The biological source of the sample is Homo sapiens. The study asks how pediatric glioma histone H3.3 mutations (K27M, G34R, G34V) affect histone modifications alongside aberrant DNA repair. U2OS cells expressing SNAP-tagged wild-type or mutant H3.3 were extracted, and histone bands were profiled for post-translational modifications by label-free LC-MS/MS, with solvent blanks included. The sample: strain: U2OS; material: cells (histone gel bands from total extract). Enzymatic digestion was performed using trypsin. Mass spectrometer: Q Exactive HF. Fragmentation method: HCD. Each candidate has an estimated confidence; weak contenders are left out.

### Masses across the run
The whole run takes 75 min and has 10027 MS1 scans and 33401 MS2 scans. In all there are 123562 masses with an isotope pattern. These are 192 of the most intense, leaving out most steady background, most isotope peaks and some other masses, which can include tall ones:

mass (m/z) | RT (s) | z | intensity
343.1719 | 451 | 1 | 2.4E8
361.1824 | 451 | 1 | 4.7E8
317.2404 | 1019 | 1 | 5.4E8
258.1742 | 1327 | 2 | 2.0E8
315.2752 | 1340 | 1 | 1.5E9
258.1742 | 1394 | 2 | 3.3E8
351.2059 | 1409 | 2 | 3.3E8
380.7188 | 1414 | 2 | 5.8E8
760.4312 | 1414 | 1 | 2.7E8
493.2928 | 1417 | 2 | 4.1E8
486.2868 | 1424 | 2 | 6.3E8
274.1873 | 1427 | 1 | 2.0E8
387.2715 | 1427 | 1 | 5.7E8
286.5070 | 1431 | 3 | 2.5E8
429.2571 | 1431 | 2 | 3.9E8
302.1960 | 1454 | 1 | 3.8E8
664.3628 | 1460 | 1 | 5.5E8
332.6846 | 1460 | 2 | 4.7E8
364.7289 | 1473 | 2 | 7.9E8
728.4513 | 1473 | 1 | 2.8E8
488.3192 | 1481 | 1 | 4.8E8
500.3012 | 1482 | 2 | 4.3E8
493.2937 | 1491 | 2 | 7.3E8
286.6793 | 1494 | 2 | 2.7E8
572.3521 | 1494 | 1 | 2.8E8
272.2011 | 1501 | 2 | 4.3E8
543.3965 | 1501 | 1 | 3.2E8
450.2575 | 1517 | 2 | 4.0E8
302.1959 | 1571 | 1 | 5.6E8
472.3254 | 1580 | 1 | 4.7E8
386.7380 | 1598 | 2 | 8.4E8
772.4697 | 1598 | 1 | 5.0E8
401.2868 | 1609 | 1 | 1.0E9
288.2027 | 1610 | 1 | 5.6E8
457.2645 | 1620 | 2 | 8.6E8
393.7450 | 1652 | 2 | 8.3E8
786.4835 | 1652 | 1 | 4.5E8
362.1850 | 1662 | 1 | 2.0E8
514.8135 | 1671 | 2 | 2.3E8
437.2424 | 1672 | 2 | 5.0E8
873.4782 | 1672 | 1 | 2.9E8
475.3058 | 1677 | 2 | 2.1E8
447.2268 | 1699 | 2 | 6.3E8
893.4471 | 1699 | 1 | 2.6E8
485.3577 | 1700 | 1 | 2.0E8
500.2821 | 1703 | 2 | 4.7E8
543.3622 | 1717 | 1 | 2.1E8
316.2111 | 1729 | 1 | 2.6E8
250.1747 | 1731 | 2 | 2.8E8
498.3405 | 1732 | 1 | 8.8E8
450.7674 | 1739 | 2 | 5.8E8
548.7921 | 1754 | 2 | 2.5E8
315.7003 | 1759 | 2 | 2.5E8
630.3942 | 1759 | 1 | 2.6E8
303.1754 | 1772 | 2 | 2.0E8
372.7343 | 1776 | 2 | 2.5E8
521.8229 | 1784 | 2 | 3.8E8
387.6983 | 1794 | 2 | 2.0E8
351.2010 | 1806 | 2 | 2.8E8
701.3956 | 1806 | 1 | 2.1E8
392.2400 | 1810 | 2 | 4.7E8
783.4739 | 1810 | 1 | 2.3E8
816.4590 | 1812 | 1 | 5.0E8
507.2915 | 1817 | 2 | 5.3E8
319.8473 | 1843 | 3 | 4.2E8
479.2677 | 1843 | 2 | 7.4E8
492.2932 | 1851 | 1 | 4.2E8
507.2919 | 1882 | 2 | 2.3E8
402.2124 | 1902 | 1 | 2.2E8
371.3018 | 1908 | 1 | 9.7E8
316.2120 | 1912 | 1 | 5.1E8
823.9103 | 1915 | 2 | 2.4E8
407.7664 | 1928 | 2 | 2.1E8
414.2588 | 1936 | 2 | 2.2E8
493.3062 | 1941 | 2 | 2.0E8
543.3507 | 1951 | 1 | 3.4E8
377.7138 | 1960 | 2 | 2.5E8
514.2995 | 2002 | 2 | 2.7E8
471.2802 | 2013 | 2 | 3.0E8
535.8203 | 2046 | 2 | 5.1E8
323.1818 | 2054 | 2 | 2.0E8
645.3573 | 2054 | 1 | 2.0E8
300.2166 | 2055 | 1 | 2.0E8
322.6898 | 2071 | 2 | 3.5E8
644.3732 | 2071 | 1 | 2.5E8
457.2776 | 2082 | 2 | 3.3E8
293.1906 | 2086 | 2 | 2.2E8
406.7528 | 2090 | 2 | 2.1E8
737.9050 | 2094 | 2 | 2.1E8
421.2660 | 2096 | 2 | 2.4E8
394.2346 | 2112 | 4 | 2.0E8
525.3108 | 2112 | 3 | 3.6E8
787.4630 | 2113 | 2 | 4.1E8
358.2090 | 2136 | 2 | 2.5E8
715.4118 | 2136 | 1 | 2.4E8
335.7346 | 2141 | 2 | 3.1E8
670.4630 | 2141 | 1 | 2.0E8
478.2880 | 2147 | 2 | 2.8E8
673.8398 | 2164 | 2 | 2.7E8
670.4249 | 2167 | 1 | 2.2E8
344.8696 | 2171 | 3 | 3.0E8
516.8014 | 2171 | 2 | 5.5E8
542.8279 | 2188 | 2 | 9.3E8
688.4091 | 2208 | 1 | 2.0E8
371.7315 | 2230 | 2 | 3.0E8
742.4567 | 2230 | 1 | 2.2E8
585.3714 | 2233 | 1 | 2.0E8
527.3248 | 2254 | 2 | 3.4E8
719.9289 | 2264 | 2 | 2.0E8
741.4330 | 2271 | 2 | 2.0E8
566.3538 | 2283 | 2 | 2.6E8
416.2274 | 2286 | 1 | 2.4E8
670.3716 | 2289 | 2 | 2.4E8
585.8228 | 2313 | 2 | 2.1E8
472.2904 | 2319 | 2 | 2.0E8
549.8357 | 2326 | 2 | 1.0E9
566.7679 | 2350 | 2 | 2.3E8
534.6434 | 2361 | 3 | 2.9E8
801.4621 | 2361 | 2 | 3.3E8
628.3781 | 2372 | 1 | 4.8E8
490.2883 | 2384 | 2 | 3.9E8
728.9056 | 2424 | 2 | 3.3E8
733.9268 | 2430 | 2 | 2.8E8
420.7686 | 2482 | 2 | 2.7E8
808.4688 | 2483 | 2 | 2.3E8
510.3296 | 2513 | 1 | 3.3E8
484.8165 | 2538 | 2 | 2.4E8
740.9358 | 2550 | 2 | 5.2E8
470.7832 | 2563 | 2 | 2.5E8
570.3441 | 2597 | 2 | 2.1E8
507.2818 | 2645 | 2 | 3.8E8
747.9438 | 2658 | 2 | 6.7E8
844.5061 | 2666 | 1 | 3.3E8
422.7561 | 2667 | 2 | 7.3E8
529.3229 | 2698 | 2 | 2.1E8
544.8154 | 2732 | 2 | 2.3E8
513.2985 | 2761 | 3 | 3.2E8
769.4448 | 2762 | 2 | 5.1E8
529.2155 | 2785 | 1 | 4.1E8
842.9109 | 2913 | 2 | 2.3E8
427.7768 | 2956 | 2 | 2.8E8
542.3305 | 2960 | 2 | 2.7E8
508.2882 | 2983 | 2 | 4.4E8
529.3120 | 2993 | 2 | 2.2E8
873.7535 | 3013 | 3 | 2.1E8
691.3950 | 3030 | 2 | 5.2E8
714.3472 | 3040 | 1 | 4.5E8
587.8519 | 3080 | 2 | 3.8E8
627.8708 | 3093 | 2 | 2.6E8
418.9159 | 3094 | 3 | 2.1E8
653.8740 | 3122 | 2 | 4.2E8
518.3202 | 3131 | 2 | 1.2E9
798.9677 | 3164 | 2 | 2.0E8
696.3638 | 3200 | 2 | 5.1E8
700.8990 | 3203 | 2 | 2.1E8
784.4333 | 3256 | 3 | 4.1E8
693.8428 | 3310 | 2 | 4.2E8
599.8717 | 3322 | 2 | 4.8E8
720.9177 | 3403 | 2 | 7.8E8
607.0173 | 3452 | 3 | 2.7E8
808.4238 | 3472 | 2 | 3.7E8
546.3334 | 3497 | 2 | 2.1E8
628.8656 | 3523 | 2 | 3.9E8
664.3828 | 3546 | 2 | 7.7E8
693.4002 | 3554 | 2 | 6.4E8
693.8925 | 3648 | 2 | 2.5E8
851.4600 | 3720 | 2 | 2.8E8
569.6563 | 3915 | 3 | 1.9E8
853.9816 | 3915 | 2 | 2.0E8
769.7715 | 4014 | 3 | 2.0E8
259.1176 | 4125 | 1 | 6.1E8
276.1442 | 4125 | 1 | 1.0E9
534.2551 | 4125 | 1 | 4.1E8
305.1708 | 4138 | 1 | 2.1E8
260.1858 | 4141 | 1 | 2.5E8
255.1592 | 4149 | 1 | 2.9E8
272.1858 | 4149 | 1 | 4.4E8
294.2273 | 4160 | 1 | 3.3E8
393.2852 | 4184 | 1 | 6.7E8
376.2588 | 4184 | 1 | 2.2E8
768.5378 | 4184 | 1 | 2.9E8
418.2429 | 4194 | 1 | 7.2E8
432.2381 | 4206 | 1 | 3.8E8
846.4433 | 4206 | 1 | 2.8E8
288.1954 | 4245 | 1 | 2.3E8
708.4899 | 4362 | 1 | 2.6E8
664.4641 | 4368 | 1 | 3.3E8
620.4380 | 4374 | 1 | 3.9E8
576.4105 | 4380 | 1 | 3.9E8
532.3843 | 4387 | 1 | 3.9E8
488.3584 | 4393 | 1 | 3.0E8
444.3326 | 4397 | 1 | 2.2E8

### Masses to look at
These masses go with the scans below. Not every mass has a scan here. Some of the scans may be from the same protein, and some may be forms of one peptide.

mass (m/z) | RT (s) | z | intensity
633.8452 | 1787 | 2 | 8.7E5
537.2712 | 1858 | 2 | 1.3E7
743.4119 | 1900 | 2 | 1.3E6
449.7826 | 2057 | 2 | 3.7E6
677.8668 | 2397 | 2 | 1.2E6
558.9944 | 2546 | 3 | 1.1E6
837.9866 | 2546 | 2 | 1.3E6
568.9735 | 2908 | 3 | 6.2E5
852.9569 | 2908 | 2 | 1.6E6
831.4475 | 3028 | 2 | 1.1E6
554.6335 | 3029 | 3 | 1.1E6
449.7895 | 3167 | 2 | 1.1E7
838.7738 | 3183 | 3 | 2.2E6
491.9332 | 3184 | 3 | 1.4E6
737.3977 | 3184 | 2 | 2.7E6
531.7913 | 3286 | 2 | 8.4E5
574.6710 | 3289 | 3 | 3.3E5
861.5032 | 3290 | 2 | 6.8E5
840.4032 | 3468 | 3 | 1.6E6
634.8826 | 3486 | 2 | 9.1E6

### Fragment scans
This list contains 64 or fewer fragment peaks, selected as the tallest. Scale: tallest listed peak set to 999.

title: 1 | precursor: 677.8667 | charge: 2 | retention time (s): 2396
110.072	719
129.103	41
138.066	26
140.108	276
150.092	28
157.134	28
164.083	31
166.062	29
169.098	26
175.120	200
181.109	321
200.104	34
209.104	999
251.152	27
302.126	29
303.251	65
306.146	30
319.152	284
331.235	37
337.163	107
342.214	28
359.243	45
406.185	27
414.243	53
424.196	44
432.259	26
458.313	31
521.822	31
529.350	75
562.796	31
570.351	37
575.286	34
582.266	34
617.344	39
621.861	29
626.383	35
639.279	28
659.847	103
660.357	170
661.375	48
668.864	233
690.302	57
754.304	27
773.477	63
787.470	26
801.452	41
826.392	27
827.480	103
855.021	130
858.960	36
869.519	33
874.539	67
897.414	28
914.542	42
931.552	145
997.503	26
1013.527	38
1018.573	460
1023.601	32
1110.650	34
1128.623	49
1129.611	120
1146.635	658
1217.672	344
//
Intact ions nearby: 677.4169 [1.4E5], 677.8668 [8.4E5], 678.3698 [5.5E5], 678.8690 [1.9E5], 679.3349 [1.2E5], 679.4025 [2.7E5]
Marked peaks:
y1 +R	175.120
y2 +K(+56.03)	359.243
y3 +V	458.313
y4 +A	529.350
y6 +IM	773.477
y8 +GT	931.552
y9 +S	1018.573
y10 +Q	1146.635
y11 +A	1217.672
b2 +HA	209.104
b3 +Q	337.163
b4 +S	424.196
b6 +GT	582.266
b8 +IM	826.392
y2-NH3	342.214
y10-H2O	1128.623
y10-NH3	1129.611
b3-H2O	319.152
b4-H2O	406.185
a2	181.109
p-H2O 2+	668.864
int AQ	200.104
imm. H	110.072
Interpretation: HAQSGTIMAVK(+56.03)R (0.90)
From: Dual specificity mitogen-activated protein kinase kinase 3 (MAP2K3, P46734)

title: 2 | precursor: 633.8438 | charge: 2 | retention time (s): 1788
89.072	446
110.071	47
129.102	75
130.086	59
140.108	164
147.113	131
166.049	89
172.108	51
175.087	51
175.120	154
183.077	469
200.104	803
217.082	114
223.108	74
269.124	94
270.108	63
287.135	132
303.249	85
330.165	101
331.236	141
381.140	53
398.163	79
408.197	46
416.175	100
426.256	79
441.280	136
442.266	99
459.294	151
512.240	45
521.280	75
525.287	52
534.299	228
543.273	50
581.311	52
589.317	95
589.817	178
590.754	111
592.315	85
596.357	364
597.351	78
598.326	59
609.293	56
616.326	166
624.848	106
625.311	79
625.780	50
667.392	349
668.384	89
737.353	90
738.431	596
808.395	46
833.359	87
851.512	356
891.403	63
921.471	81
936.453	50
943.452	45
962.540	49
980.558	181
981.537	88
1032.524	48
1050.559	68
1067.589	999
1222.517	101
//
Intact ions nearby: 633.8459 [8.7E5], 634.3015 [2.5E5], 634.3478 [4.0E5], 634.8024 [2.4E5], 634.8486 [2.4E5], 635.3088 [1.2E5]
Marked peaks:
y1 +K	147.113
y2 +K(+56.03)	331.236
y3 +Q	459.294
y4 +H	596.357
y5 +A	667.392
y6 +A	738.431
y7 +L	851.512
y7 2+	426.256
y8 +E	980.558
y9 +S	1067.589
y9 2+	534.299
y10 2+ +Q	598.326
b2 +AQ	200.104
b3 +S	287.135
b4 +E	416.175
b8	808.395
b9 +Q	936.453
y1-H2O	129.102
y1-NH3	130.086
y3-H2O	441.280
y3-NH3	442.266
y8-H2O	962.540
y9-NH3	1050.559
y9-H2O 2+	525.287
y10-H2O 2+	589.317
y10-NH3 2+	589.817
b2-NH3	183.077
b3-H2O	269.124
b3-NH3	270.108
b4-H2O	398.163
b5-NH3	512.240
a2	172.108
p-H2O 2+	624.848
int SE	217.082
int SEL	330.165
imm. H	110.071
Interpretation: AQSELAAHQK(+56.03)K (0.90)
From: Proteasome subunit alpha type-1 (PSMA1, P25786)

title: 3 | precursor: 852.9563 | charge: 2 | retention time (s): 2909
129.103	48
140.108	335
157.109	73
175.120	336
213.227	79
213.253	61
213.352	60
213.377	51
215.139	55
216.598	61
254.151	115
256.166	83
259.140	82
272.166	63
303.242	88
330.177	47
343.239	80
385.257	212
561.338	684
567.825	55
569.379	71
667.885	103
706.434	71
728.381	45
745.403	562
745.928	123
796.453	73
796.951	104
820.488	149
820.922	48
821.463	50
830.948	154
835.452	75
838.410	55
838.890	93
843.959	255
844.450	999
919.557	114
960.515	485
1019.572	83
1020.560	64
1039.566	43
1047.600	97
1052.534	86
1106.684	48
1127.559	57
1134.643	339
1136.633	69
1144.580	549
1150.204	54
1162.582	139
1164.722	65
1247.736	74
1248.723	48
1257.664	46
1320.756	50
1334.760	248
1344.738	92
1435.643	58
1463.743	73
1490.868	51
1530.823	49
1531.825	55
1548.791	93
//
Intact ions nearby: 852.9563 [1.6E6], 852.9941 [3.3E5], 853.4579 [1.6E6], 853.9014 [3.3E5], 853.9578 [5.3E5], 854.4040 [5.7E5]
Marked peaks:
y1 +R	175.120
y5	561.338
y9	960.515
b6	745.403
b10	1144.580
b11 +L	1257.664
y1-H2O	157.109
y2-NH3	259.140
y3-NH3	330.177
b6-NH3	728.381
b10-NH3	1127.559
p-H2O 2+	843.959
p-NH3 2+	844.450
int LT	215.139
int K(+56.03)A	256.166
Interpretation: RFK(+56.03)AADLNGDLTATR (0.40); else other (0.60)
From: Reticulocalbin-1 (RCN1, Q15293), if the peptide is right

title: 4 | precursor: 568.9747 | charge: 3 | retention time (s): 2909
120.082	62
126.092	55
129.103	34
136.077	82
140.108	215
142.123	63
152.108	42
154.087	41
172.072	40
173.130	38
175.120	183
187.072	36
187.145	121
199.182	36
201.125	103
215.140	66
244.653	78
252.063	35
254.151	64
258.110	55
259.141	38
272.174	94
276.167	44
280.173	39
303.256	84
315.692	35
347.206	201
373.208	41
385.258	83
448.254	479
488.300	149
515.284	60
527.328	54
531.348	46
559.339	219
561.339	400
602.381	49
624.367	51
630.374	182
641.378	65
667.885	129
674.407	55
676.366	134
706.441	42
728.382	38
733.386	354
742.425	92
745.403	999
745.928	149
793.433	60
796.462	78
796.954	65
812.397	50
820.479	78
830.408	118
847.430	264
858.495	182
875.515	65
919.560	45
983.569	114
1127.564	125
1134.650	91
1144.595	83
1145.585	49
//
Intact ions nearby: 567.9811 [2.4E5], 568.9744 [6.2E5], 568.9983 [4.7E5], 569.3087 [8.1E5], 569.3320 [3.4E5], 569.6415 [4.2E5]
Marked peaks:
y1 +R	175.120
y2 +T	276.167
y3 +A	347.206
y4 +T	448.254
y5 +L	561.339
y6 +D	676.366
y7 +G	733.386
y8 +N	847.430
b3 +RFK(+56.03)	488.300
b3 2+	244.653
b4 +A	559.339
b4 2+	280.173
b5 +A	630.374
b5 2+	315.692
b6 +D	745.403
b6 2+	373.208
b7 +L	858.495
b9 2+ +NG	515.284
b10 +D	1144.595
y2-NH3	259.141
y8-NH3	830.408
b6-NH3	728.382
b10-NH3	1127.564
a5	602.381
int NG	172.072
int AD	187.072
int LT-CO	187.145
int LT	215.140
int AAD	258.110
imm. F	120.082
Interpretation: RFK(+56.03)AADLNGDLTATR (0.90)
From: Reticulocalbin-1 (RCN1, Q15293)

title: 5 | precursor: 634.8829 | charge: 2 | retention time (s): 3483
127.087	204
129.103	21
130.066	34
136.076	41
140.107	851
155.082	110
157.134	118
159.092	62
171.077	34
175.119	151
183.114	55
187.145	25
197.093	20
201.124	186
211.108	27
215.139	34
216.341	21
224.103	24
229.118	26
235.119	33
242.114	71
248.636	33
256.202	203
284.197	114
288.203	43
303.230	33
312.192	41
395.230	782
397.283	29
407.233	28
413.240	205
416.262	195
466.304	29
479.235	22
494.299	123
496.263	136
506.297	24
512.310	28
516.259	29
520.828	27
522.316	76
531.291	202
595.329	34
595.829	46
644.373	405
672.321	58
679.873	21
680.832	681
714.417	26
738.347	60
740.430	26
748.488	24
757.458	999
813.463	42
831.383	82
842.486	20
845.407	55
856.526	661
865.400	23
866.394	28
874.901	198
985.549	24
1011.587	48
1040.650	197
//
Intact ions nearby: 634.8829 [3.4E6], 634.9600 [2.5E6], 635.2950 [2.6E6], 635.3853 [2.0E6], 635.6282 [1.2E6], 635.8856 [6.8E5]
Marked peaks:
y1 +R	175.119
y2 +L	288.203
y3 +Q	416.262
y4 +D	531.291
y5 +L	644.373
y6 +L	757.458
y7 +V	856.526
y8 +K(+56.03)	1040.650
y8 2+	520.828
b2 +EV	229.118
b3 +K(+56.03)	413.240
b4 +V	512.310
y6-NH3	740.430
b2-H2O	211.108
b3-H2O	395.230
b4-H2O	494.299
a2	201.124
int VK(+56.03)-CO	256.202
int VK(+56.03)	284.197
int K(+56.03)VL	397.283
Interpretation: EVK(+56.03)VLLDQLR (0.90)
From: Adipocyte plasma membrane-associated protein (APMAP, Q9HDC9)

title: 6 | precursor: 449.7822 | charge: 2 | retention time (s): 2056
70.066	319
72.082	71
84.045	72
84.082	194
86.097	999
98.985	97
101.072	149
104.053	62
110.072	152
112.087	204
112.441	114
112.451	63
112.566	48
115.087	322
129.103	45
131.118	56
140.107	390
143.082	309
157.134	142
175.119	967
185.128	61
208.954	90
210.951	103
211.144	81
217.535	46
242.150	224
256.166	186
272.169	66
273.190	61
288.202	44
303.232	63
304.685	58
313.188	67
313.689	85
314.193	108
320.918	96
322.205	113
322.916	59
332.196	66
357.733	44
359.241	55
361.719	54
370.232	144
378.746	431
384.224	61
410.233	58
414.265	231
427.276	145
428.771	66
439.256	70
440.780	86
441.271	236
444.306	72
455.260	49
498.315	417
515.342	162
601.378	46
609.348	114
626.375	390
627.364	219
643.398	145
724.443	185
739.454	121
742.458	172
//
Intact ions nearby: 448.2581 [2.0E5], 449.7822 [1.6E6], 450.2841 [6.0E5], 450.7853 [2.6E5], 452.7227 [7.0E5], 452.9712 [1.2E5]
Marked peaks:
y1 +R	175.119
y3 +LR	444.306
y4 +A	515.342
y5 +Q	643.398
y5 2+	322.205
y6 2+ +L	378.746
y7 2+ +A	414.265
b2 +AA	143.082
b3 +L	256.166
b4 +Q	384.224
b5 +A	455.260
b7 +LR	724.443
y2-NH3	314.193
y3-NH3	427.276
y4-NH3	498.315
y5-NH3	626.375
y5-NH3 2+	313.689
y6-NH3	739.454
y6-NH3 2+	370.232
a2	115.087
p-H2O 2+	440.780
p-NH3 2+	441.271
int AL-CO	157.134
int AL	185.128
int LQ	242.150
int ALQ	313.188
imm. Q-NH3	84.045
imm. L/I	86.097
imm. Q	101.072
imm. R-NH3	112.087
Interpretation: AALQALRR (0.99)
From: Charged multivesicular body protein 4a (CHMP4A, Q9BY43)

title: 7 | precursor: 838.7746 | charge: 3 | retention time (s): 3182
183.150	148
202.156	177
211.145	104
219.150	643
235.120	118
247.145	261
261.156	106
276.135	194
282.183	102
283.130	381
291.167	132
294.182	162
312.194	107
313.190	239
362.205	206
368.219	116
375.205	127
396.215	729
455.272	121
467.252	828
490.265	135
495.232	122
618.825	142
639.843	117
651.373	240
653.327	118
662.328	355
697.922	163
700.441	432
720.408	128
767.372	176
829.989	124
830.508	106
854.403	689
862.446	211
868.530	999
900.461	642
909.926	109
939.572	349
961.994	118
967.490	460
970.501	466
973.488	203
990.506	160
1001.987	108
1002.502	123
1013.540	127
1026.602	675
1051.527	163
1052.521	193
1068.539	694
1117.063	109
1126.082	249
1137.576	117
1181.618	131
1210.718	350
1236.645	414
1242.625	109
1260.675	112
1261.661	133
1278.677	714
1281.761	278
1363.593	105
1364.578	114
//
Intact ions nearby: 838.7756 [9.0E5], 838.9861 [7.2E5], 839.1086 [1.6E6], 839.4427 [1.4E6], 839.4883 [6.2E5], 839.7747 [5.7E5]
Marked peaks:
y2 +NK	261.156
y3 +T	362.205
y4 +Q	490.265
y5 +Y	653.327
y6 +N	767.372
y7 +S	854.403
y8 +L	967.490
y9 +T	1068.539
y10 +L	1181.618
y11 +P	1278.677
y11 2+	639.843
y16 2+	970.501
b2 +VF	247.145
b3 +Q	375.205
b9	1052.521
b10 +K(+56.03)	1236.645
b10 2+	618.825
y11-H2O	1260.675
y11-NH3	1261.661
y16-NH3 2+	961.994
y19-NH3 2+	1126.082
b7-H2O 2+	396.215
a2	219.150
int LP-CO	183.150
int LP	211.145
int PH	235.120
int FQ	276.135
int K(+56.03)P	282.183
int PLT-H2O	294.182
int PLT	312.194
int PHENK(+56.03)	662.328
Interpretation: VFQSLPHENK(+56.03)PLTLSNYQTNK (0.90)
From: Cystatin-B (CSTB, P04080)

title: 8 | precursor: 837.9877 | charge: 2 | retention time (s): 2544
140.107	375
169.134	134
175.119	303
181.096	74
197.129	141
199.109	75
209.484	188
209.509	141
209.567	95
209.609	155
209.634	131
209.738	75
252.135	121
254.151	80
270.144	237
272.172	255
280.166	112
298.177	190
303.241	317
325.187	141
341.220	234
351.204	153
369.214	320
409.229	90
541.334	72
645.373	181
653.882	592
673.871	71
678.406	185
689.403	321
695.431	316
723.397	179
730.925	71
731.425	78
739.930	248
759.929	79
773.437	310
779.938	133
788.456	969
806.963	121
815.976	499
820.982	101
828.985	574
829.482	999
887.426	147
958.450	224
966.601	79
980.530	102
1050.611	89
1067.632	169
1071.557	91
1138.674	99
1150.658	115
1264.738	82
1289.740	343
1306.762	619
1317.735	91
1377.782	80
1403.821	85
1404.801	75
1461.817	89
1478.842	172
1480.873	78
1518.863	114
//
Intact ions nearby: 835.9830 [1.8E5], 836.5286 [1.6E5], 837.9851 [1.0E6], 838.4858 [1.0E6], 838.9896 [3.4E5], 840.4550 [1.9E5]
Marked peaks:
y1 +R	175.119
y2 +P	272.172
y6	695.431
y8 +SK(+56.03)	966.601
y9 +T	1067.632
y10 +A	1138.674
y12 +PA	1306.762
y12 2+	653.882
y13 +A	1377.782
y13 2+	689.403
y14 +T	1478.842
y14 2+	739.930
y15 2+ +P	788.456
b2 +VP	197.129
b3 +T	298.177
b4 +A	369.214
b10	980.530
b14	1403.821
y6-NH3	678.406
y9-NH3	1050.611
y12-NH3	1289.740
y12-NH3 2+	645.373
y14-NH3	1461.817
y14-H2O 2+	730.925
y14-NH3 2+	731.425
y15-NH3 2+	779.938
b3-H2O	280.166
b4-H2O	351.204
a2	169.134
a4	341.220
p-H2O 2+	828.985
p-NH3 2+	829.482
int PT-H2O	181.096
int PT	199.109
int PTA-H2O	252.135
int PTA	270.144
Interpretation: VPTAPAATSK(+56.03)PGLRPR (0.90)
From: G2/mitotic-specific cyclin-B1 (CCNB1, P14635)

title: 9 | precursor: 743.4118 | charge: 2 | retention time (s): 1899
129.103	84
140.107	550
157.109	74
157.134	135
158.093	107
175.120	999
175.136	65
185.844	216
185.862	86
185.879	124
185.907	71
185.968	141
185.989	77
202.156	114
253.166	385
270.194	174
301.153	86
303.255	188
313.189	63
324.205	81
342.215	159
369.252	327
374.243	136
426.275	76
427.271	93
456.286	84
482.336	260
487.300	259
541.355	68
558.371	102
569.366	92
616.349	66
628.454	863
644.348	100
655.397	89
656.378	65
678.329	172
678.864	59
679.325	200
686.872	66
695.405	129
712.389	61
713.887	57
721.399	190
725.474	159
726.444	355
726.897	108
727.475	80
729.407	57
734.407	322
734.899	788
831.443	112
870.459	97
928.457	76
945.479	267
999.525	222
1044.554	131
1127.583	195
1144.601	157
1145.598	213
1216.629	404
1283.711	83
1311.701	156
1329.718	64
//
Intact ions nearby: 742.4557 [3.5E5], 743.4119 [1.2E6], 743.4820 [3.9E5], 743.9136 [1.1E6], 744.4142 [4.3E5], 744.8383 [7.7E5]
Marked peaks:
y1 +R	175.120
y3 +QK(+56.03)	487.300
y4 +E	616.349
y6 +SQ	831.443
y7 +N	945.479
y8 +V	1044.554
y9 +T	1145.598
y10 +A	1216.629
y11 2+ +R	686.872
b2 +IR	270.194
b5 +ATV	541.355
b6 +N	655.397
b9 +SQE	999.525
b10 +Q	1127.583
b11 +K(+56.03)	1311.701
y1-H2O	157.109
y1-NH3	158.093
y2-NH3	342.215
y7-NH3	928.457
b2-NH3	253.166
b3-NH3	324.205
a11	1283.711
p-H2O 2+	734.407
p-NH3 2+	734.899
int VNS	301.153
int QK(+56.03)	313.189
Interpretation: IRATVNSQEQK(+56.03)R (0.90)
From: Dual specificity mitogen-activated protein kinase kinase 3 (MAP2K3, P46734) (or a close relative)

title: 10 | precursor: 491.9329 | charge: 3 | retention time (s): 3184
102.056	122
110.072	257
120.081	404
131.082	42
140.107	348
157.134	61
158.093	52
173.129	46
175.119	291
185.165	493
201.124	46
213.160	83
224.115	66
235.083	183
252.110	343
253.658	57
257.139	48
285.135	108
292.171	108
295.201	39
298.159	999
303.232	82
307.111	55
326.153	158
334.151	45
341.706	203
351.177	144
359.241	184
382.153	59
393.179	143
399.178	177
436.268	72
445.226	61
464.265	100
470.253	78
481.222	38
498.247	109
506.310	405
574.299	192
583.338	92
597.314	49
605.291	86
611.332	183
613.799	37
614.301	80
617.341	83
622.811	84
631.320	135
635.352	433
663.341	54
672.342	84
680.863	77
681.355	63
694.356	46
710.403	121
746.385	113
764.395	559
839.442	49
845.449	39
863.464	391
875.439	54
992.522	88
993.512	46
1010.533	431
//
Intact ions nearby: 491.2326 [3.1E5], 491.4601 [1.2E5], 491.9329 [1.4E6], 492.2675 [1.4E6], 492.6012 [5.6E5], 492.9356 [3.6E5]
Marked peaks:
y1 +R	175.119
y2 +K(+56.03)	359.241
y3 +F	506.310
y3 2+	253.658
y4 +E	635.352
y5 +E	764.395
y6 +V	863.464
y7 +F	1010.533
y8 2+ +H	574.299
y9 2+ +N	631.320
b2 +LV	213.160
b4 +NH	464.265
b5 +F	611.332
b6 +V	710.403
b7 +E	839.442
y1-NH3	158.093
y4-H2O	617.341
y5-H2O	746.385
y6-H2O	845.449
y7-H2O	992.522
y7-NH3	993.512
y9-NH3 2+	622.811
y10-NH3 2+	672.342
a2	185.165
a4	436.268
a5	583.338
int NH-CO	224.115
int NH	252.110
int HF-CO	257.139
int HF	285.135
int VNH	351.177
int NHF	399.178
int VNHF	498.247
imm. E	102.056
imm. H	110.072
imm. F	120.081
Interpretation: LVNHFVEEFK(+56.03)R (0.90)
From: Heat shock 70 kDa protein 1A (HSPA1A, P0DMV8)

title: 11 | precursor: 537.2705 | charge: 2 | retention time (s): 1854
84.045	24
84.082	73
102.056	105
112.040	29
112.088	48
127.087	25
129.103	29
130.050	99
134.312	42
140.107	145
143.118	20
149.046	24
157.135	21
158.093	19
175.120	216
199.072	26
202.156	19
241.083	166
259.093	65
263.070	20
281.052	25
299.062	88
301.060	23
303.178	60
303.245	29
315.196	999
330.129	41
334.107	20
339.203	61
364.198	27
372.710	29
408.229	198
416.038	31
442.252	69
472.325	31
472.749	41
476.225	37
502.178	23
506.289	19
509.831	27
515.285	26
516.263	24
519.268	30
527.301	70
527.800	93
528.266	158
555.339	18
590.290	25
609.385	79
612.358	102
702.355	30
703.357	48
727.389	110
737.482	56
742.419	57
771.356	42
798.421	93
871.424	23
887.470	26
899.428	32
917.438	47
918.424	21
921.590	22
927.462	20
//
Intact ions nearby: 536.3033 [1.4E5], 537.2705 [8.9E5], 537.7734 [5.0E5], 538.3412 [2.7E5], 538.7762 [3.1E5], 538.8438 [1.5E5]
Marked peaks:
y1 +R	175.120
y2 +Q	303.178
y5 2+ +GLR	315.196
y6 2+ +D	372.710
y7 2+ +A	408.229
y8 2+ +E	472.749
b1 +(+42.01)-S	130.050
b2 +E	259.093
b3 +A	330.129
b5 +DG	502.178
b8 +LRQ	899.428
y1-NH3	158.093
y3-NH3	442.252
y4-NH3	555.339
y5-NH3	612.358
y6-NH3	727.389
y6-NH3 2+	364.198
y7-NH3	798.421
y8-NH3	927.462
b2-H2O	241.083
a1	102.056
a8	871.424
p-H2O 2+	528.266
imm. E-H2O	84.045
imm. R-NH3	112.088
Interpretation: (+42.01)-SEADGLRQR (0.99)
From: Adipocyte plasma membrane-associated protein (APMAP, Q9HDC9)

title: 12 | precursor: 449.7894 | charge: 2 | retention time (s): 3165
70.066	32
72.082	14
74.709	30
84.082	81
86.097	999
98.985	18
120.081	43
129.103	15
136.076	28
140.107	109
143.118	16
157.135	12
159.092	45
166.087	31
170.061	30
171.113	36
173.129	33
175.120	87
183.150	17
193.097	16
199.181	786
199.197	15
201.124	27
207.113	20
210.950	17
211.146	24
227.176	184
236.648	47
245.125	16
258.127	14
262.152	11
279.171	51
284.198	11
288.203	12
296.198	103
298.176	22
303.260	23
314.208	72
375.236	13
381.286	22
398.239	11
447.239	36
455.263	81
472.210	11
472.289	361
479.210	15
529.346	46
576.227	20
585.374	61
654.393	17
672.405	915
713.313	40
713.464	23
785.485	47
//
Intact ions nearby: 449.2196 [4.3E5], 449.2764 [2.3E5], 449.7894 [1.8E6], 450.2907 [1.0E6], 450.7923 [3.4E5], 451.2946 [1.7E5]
Marked peaks:
y1 +R	175.120
y2 +S	262.152
y3 +L	375.236
y4 +P	472.289
y4 2+	236.648
y5 +L	585.374
y6 +S	672.405
y7 +I	785.485
b2 +LI	227.176
b3 +S	314.208
y2-NH3	245.125
y4-NH3	455.263
y6-H2O	654.393
b3-H2O	296.198
a2	199.181
int IS-CO	173.129
int LP-CO	183.150
int IS	201.124
int LP	211.146
int SLP	298.176
imm. P	70.066
imm. L/I	86.097
Interpretation: LISLPLSR (0.99)
From: Chromatin accessibility complex protein 1 (CHRAC1, Q9NRG0)

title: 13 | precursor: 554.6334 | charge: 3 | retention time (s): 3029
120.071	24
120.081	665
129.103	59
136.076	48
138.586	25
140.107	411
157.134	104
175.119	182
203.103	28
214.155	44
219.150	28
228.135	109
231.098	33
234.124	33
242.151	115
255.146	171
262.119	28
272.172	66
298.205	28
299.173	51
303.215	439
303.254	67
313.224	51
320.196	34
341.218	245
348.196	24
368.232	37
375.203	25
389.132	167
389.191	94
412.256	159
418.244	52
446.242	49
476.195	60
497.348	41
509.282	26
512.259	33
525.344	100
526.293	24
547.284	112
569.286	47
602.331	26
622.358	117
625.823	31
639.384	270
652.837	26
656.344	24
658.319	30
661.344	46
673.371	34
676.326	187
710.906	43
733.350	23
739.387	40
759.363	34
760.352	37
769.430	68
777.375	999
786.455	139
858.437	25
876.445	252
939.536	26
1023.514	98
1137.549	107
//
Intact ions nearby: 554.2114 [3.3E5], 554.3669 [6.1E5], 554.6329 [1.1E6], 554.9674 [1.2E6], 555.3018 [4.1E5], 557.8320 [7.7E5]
Marked peaks:
y1 +R	175.119
y2 +K	303.215
y3 +D	418.244
y4 +E	547.284
y5 +E	676.326
y6 +T	777.375
y6 2+	389.191
y7 +V	876.445
y8 +F	1023.514
y8 2+	512.259
y9 +N	1137.549
y9 2+	569.286
y10 2+ +I	625.823
y11 2+ +A	661.344
y13 2+ +GV	739.387
b2 +(+56.03)-KG	242.151
b3 +V	341.218
b4 +A	412.256
b5 +I	525.344
b6 +N	639.384
b6 2+	320.196
b7 +F	786.455
y5-H2O	658.319
y6-H2O	759.363
y6-NH3	760.352
y7-H2O	858.437
y11-NH3 2+	652.837
b6-NH3	622.358
b7-NH3	769.430
a1	157.134
a2	214.155
a3	313.224
a5	497.348
int TE-CO	203.103
int IN	228.135
int TE	231.098
int NF-CO	234.124
int NF	262.119
int AIN	299.173
int FVT	348.196
int INF	375.203
int AINF	446.242
imm. F	120.081
Interpretation: (+56.03)-KGVAINFVTEEDKR (0.85); else other (0.15)
From: Eukaryotic initiation factor 4A-II (EIF4A2, Q14240)

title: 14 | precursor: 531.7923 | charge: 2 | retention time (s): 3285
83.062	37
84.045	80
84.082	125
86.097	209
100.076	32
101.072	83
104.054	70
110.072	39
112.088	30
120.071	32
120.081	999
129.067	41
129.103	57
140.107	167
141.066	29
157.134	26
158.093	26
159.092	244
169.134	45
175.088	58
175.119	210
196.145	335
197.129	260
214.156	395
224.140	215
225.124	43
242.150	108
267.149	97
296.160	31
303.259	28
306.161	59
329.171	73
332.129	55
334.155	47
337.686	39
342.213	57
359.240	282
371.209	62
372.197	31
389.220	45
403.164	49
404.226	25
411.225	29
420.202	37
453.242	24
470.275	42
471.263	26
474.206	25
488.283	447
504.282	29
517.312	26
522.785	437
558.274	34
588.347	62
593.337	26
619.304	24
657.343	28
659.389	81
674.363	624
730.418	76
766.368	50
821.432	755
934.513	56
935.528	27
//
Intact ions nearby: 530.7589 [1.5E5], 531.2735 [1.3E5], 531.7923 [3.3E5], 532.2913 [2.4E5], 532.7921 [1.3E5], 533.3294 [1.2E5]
Marked peaks:
y1 +R	175.119
y2 +K(+56.03)	359.240
y3 +E	488.283
y4 +W	674.363
y4 2+	337.686
y5 +F	821.432
y5 2+	411.225
y6 +L	934.513
b2 +QL	242.150
b3 +F	389.220
y1-NH3	158.093
y2-NH3	342.213
y3-H2O	470.275
y3-NH3	471.263
y4-NH3	657.343
y4-NH3 2+	329.171
b2-H2O	224.140
b2-NH3	225.124
b3-H2O	371.209
b3-NH3	372.197
b4-NH3	558.274
a1	101.072
a2	214.156
p-H2O 2+	522.785
int FW-CO	306.161
int FW	334.155
imm. E-H2O	84.045
imm. L/I	86.097
imm. R-NH3	112.088
imm. F	120.081
imm. W	159.092
Interpretation: QLFWEK(+56.03)R (0.90)
From: Methyl-CpG-binding domain protein 2 (MBD2, Q9UBB5)

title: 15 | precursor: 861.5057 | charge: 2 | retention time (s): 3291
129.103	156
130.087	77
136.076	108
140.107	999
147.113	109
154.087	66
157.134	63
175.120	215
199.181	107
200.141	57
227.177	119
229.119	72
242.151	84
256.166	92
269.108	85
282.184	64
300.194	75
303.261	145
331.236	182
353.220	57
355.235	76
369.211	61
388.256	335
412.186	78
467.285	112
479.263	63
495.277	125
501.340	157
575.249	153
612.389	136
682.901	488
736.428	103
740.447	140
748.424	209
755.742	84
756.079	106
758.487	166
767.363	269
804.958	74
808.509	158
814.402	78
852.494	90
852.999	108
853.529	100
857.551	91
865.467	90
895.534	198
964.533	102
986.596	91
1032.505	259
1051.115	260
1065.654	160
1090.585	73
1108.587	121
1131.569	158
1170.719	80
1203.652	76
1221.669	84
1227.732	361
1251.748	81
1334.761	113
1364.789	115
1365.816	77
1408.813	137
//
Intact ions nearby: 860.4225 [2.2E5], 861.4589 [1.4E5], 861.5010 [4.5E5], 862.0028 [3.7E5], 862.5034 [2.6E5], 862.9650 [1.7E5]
Marked peaks:
y1 +K	147.113
y2 +K(+56.03)	331.236
y3 +G	388.256
y4 +I	501.340
y7 +GSI	758.487
y8 +V	857.551
y9 +E	986.596
y10 +K(+56.03)	1170.719
y11 +G	1227.732
y12 +H	1364.789
y12 2+	682.901
y13 2+ +M	748.424
y14 2+ +L	804.958
b2 +LL	227.177
b4 +MH	495.277
b6 +GK(+56.03)	736.428
b7 +E	865.467
b8 +V	964.533
b10 +GS	1108.587
b11 +I	1221.669
b12 +I	1334.761
y1-H2O	129.103
y1-NH3	130.087
b10-H2O	1090.585
b11-H2O	1203.652
a2	199.181
a4	467.285
p-H2O 2+	852.494
p-NH3 2+	852.999
int EV	229.119
int GK(+56.03)	242.151
int MH	269.108
int IGK(+56.03)	355.235
Interpretation: LLMHGK(+56.03)EVGSIIGK(+56.03)K (0.90)
From: Poly(rC)-binding protein 1 (PCBP1, Q15365) (or a close relative)

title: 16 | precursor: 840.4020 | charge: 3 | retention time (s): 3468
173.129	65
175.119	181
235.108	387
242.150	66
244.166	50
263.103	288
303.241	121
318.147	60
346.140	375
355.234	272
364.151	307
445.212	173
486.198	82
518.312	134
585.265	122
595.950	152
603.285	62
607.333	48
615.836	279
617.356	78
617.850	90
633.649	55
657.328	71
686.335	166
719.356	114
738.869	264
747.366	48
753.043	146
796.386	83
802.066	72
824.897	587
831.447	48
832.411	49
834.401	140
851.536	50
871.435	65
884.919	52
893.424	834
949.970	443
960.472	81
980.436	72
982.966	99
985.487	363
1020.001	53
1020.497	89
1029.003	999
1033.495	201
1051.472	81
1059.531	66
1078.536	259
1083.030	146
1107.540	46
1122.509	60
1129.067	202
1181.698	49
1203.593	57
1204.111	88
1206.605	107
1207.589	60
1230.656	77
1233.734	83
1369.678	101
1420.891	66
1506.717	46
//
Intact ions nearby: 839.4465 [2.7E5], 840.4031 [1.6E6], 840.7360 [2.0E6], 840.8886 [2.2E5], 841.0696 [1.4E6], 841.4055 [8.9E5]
Marked peaks:
y1 +R	175.119
y4 +VIM	518.312
y9	1230.656
y9 2+	615.836
y11 2+ +MD	738.869
y12 2+ +D	796.386
y13 2+ +G	824.897
y14 2+ +H	893.424
y15 2+ +L	949.970
y16 2+ +A	985.487
y17 2+ +S	1029.003
y18 2+ +V	1078.536
y18 3+	719.356
y19 2+ +T	1129.067
y19 3+	753.043
y20 3+ +F	802.066
b2 +DF	263.103
b3 +T	364.151
b8	871.435
b19 2+	1107.540
y14-NH3 2+	884.919
y17-H2O 2+	1020.001
y17-NH3 2+	1020.497
b3-H2O	346.140
b4-H2O	445.212
b6-H2O	603.285
a2	235.108
p-H2O 3+	834.401
Interpretation: DFTVSALHGDMDQK(+56.03)ERDVIMR (0.90)
From: Eukaryotic initiation factor 4A-II (EIF4A2, Q14240)

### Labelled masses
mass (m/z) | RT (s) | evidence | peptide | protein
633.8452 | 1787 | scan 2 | AQSELAAHQK(+56.03)K | PSMA1
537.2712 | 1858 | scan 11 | (+42.01)-SEADGLRQR | APMAP
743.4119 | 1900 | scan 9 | IRATVNSQEQK(+56.03)R | MAP2K3 (or a close relative)
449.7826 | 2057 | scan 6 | AALQALRR | CHMP4A
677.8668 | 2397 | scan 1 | HAQSGTIMAVK(+56.03)R | MAP2K3
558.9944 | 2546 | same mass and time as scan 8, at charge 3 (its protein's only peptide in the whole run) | VPTAPAATSK(+56.03)PGLRPR | CCNB1 (rests on one peptide)
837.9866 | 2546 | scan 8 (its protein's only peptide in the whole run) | VPTAPAATSK(+56.03)PGLRPR | CCNB1 (rests on one peptide)
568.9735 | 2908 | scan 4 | RFK(+56.03)AADLNGDLTATR | RCN1
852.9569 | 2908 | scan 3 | RFK(+56.03)AADLNGDLTATR (only a guess) | RCN1, if the peptide is right
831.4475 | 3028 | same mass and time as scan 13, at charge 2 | (+56.03)-KGVAINFVTEEDKR | EIF4A2
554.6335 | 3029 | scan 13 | (+56.03)-KGVAINFVTEEDKR | EIF4A2
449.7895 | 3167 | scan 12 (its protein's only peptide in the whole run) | LISLPLSR | CHRAC1 (rests on one peptide)
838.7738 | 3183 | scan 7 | VFQSLPHENK(+56.03)PLTLSNYQTNK | CSTB
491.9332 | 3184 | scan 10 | LVNHFVEEFK(+56.03)R | HSPA1A
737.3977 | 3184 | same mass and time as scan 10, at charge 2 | LVNHFVEEFK(+56.03)R | HSPA1A
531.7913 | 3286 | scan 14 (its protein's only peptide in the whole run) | QLFWEK(+56.03)R | MBD2 (rests on one peptide)
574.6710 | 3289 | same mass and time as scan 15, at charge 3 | LLMHGK(+56.03)EVGSIIGK(+56.03)K | PCBP1 (or a close relative)
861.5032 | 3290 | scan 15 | LLMHGK(+56.03)EVGSIIGK(+56.03)K | PCBP1 (or a close relative)
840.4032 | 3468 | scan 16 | DFTVSALHGDMDQK(+56.03)ERDVIMR | EIF4A2
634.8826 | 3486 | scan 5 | EVK(+56.03)VLLDQLR | APMAP

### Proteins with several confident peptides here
- Scans 1 and 9: 2 peptides of Dual specificity mitogen-activated protein kinase kinase 3 (MAP2K3, P46734). These scans cover residues 83-106 of its 347 residues. 1 of the peptides could also come from a close relative.
- Scans 5 and 11: 2 peptides of Adipocyte plasma membrane-associated protein (APMAP, Q9HDC9). These scans cover residues 2-10 and 248-257 of its 416 residues.
- Scans 13 and 16: 2 peptides of Eukaryotic initiation factor 4A-II (EIF4A2, Q14240). These scans cover residues 297-317 and 370-383 of its 407 residues.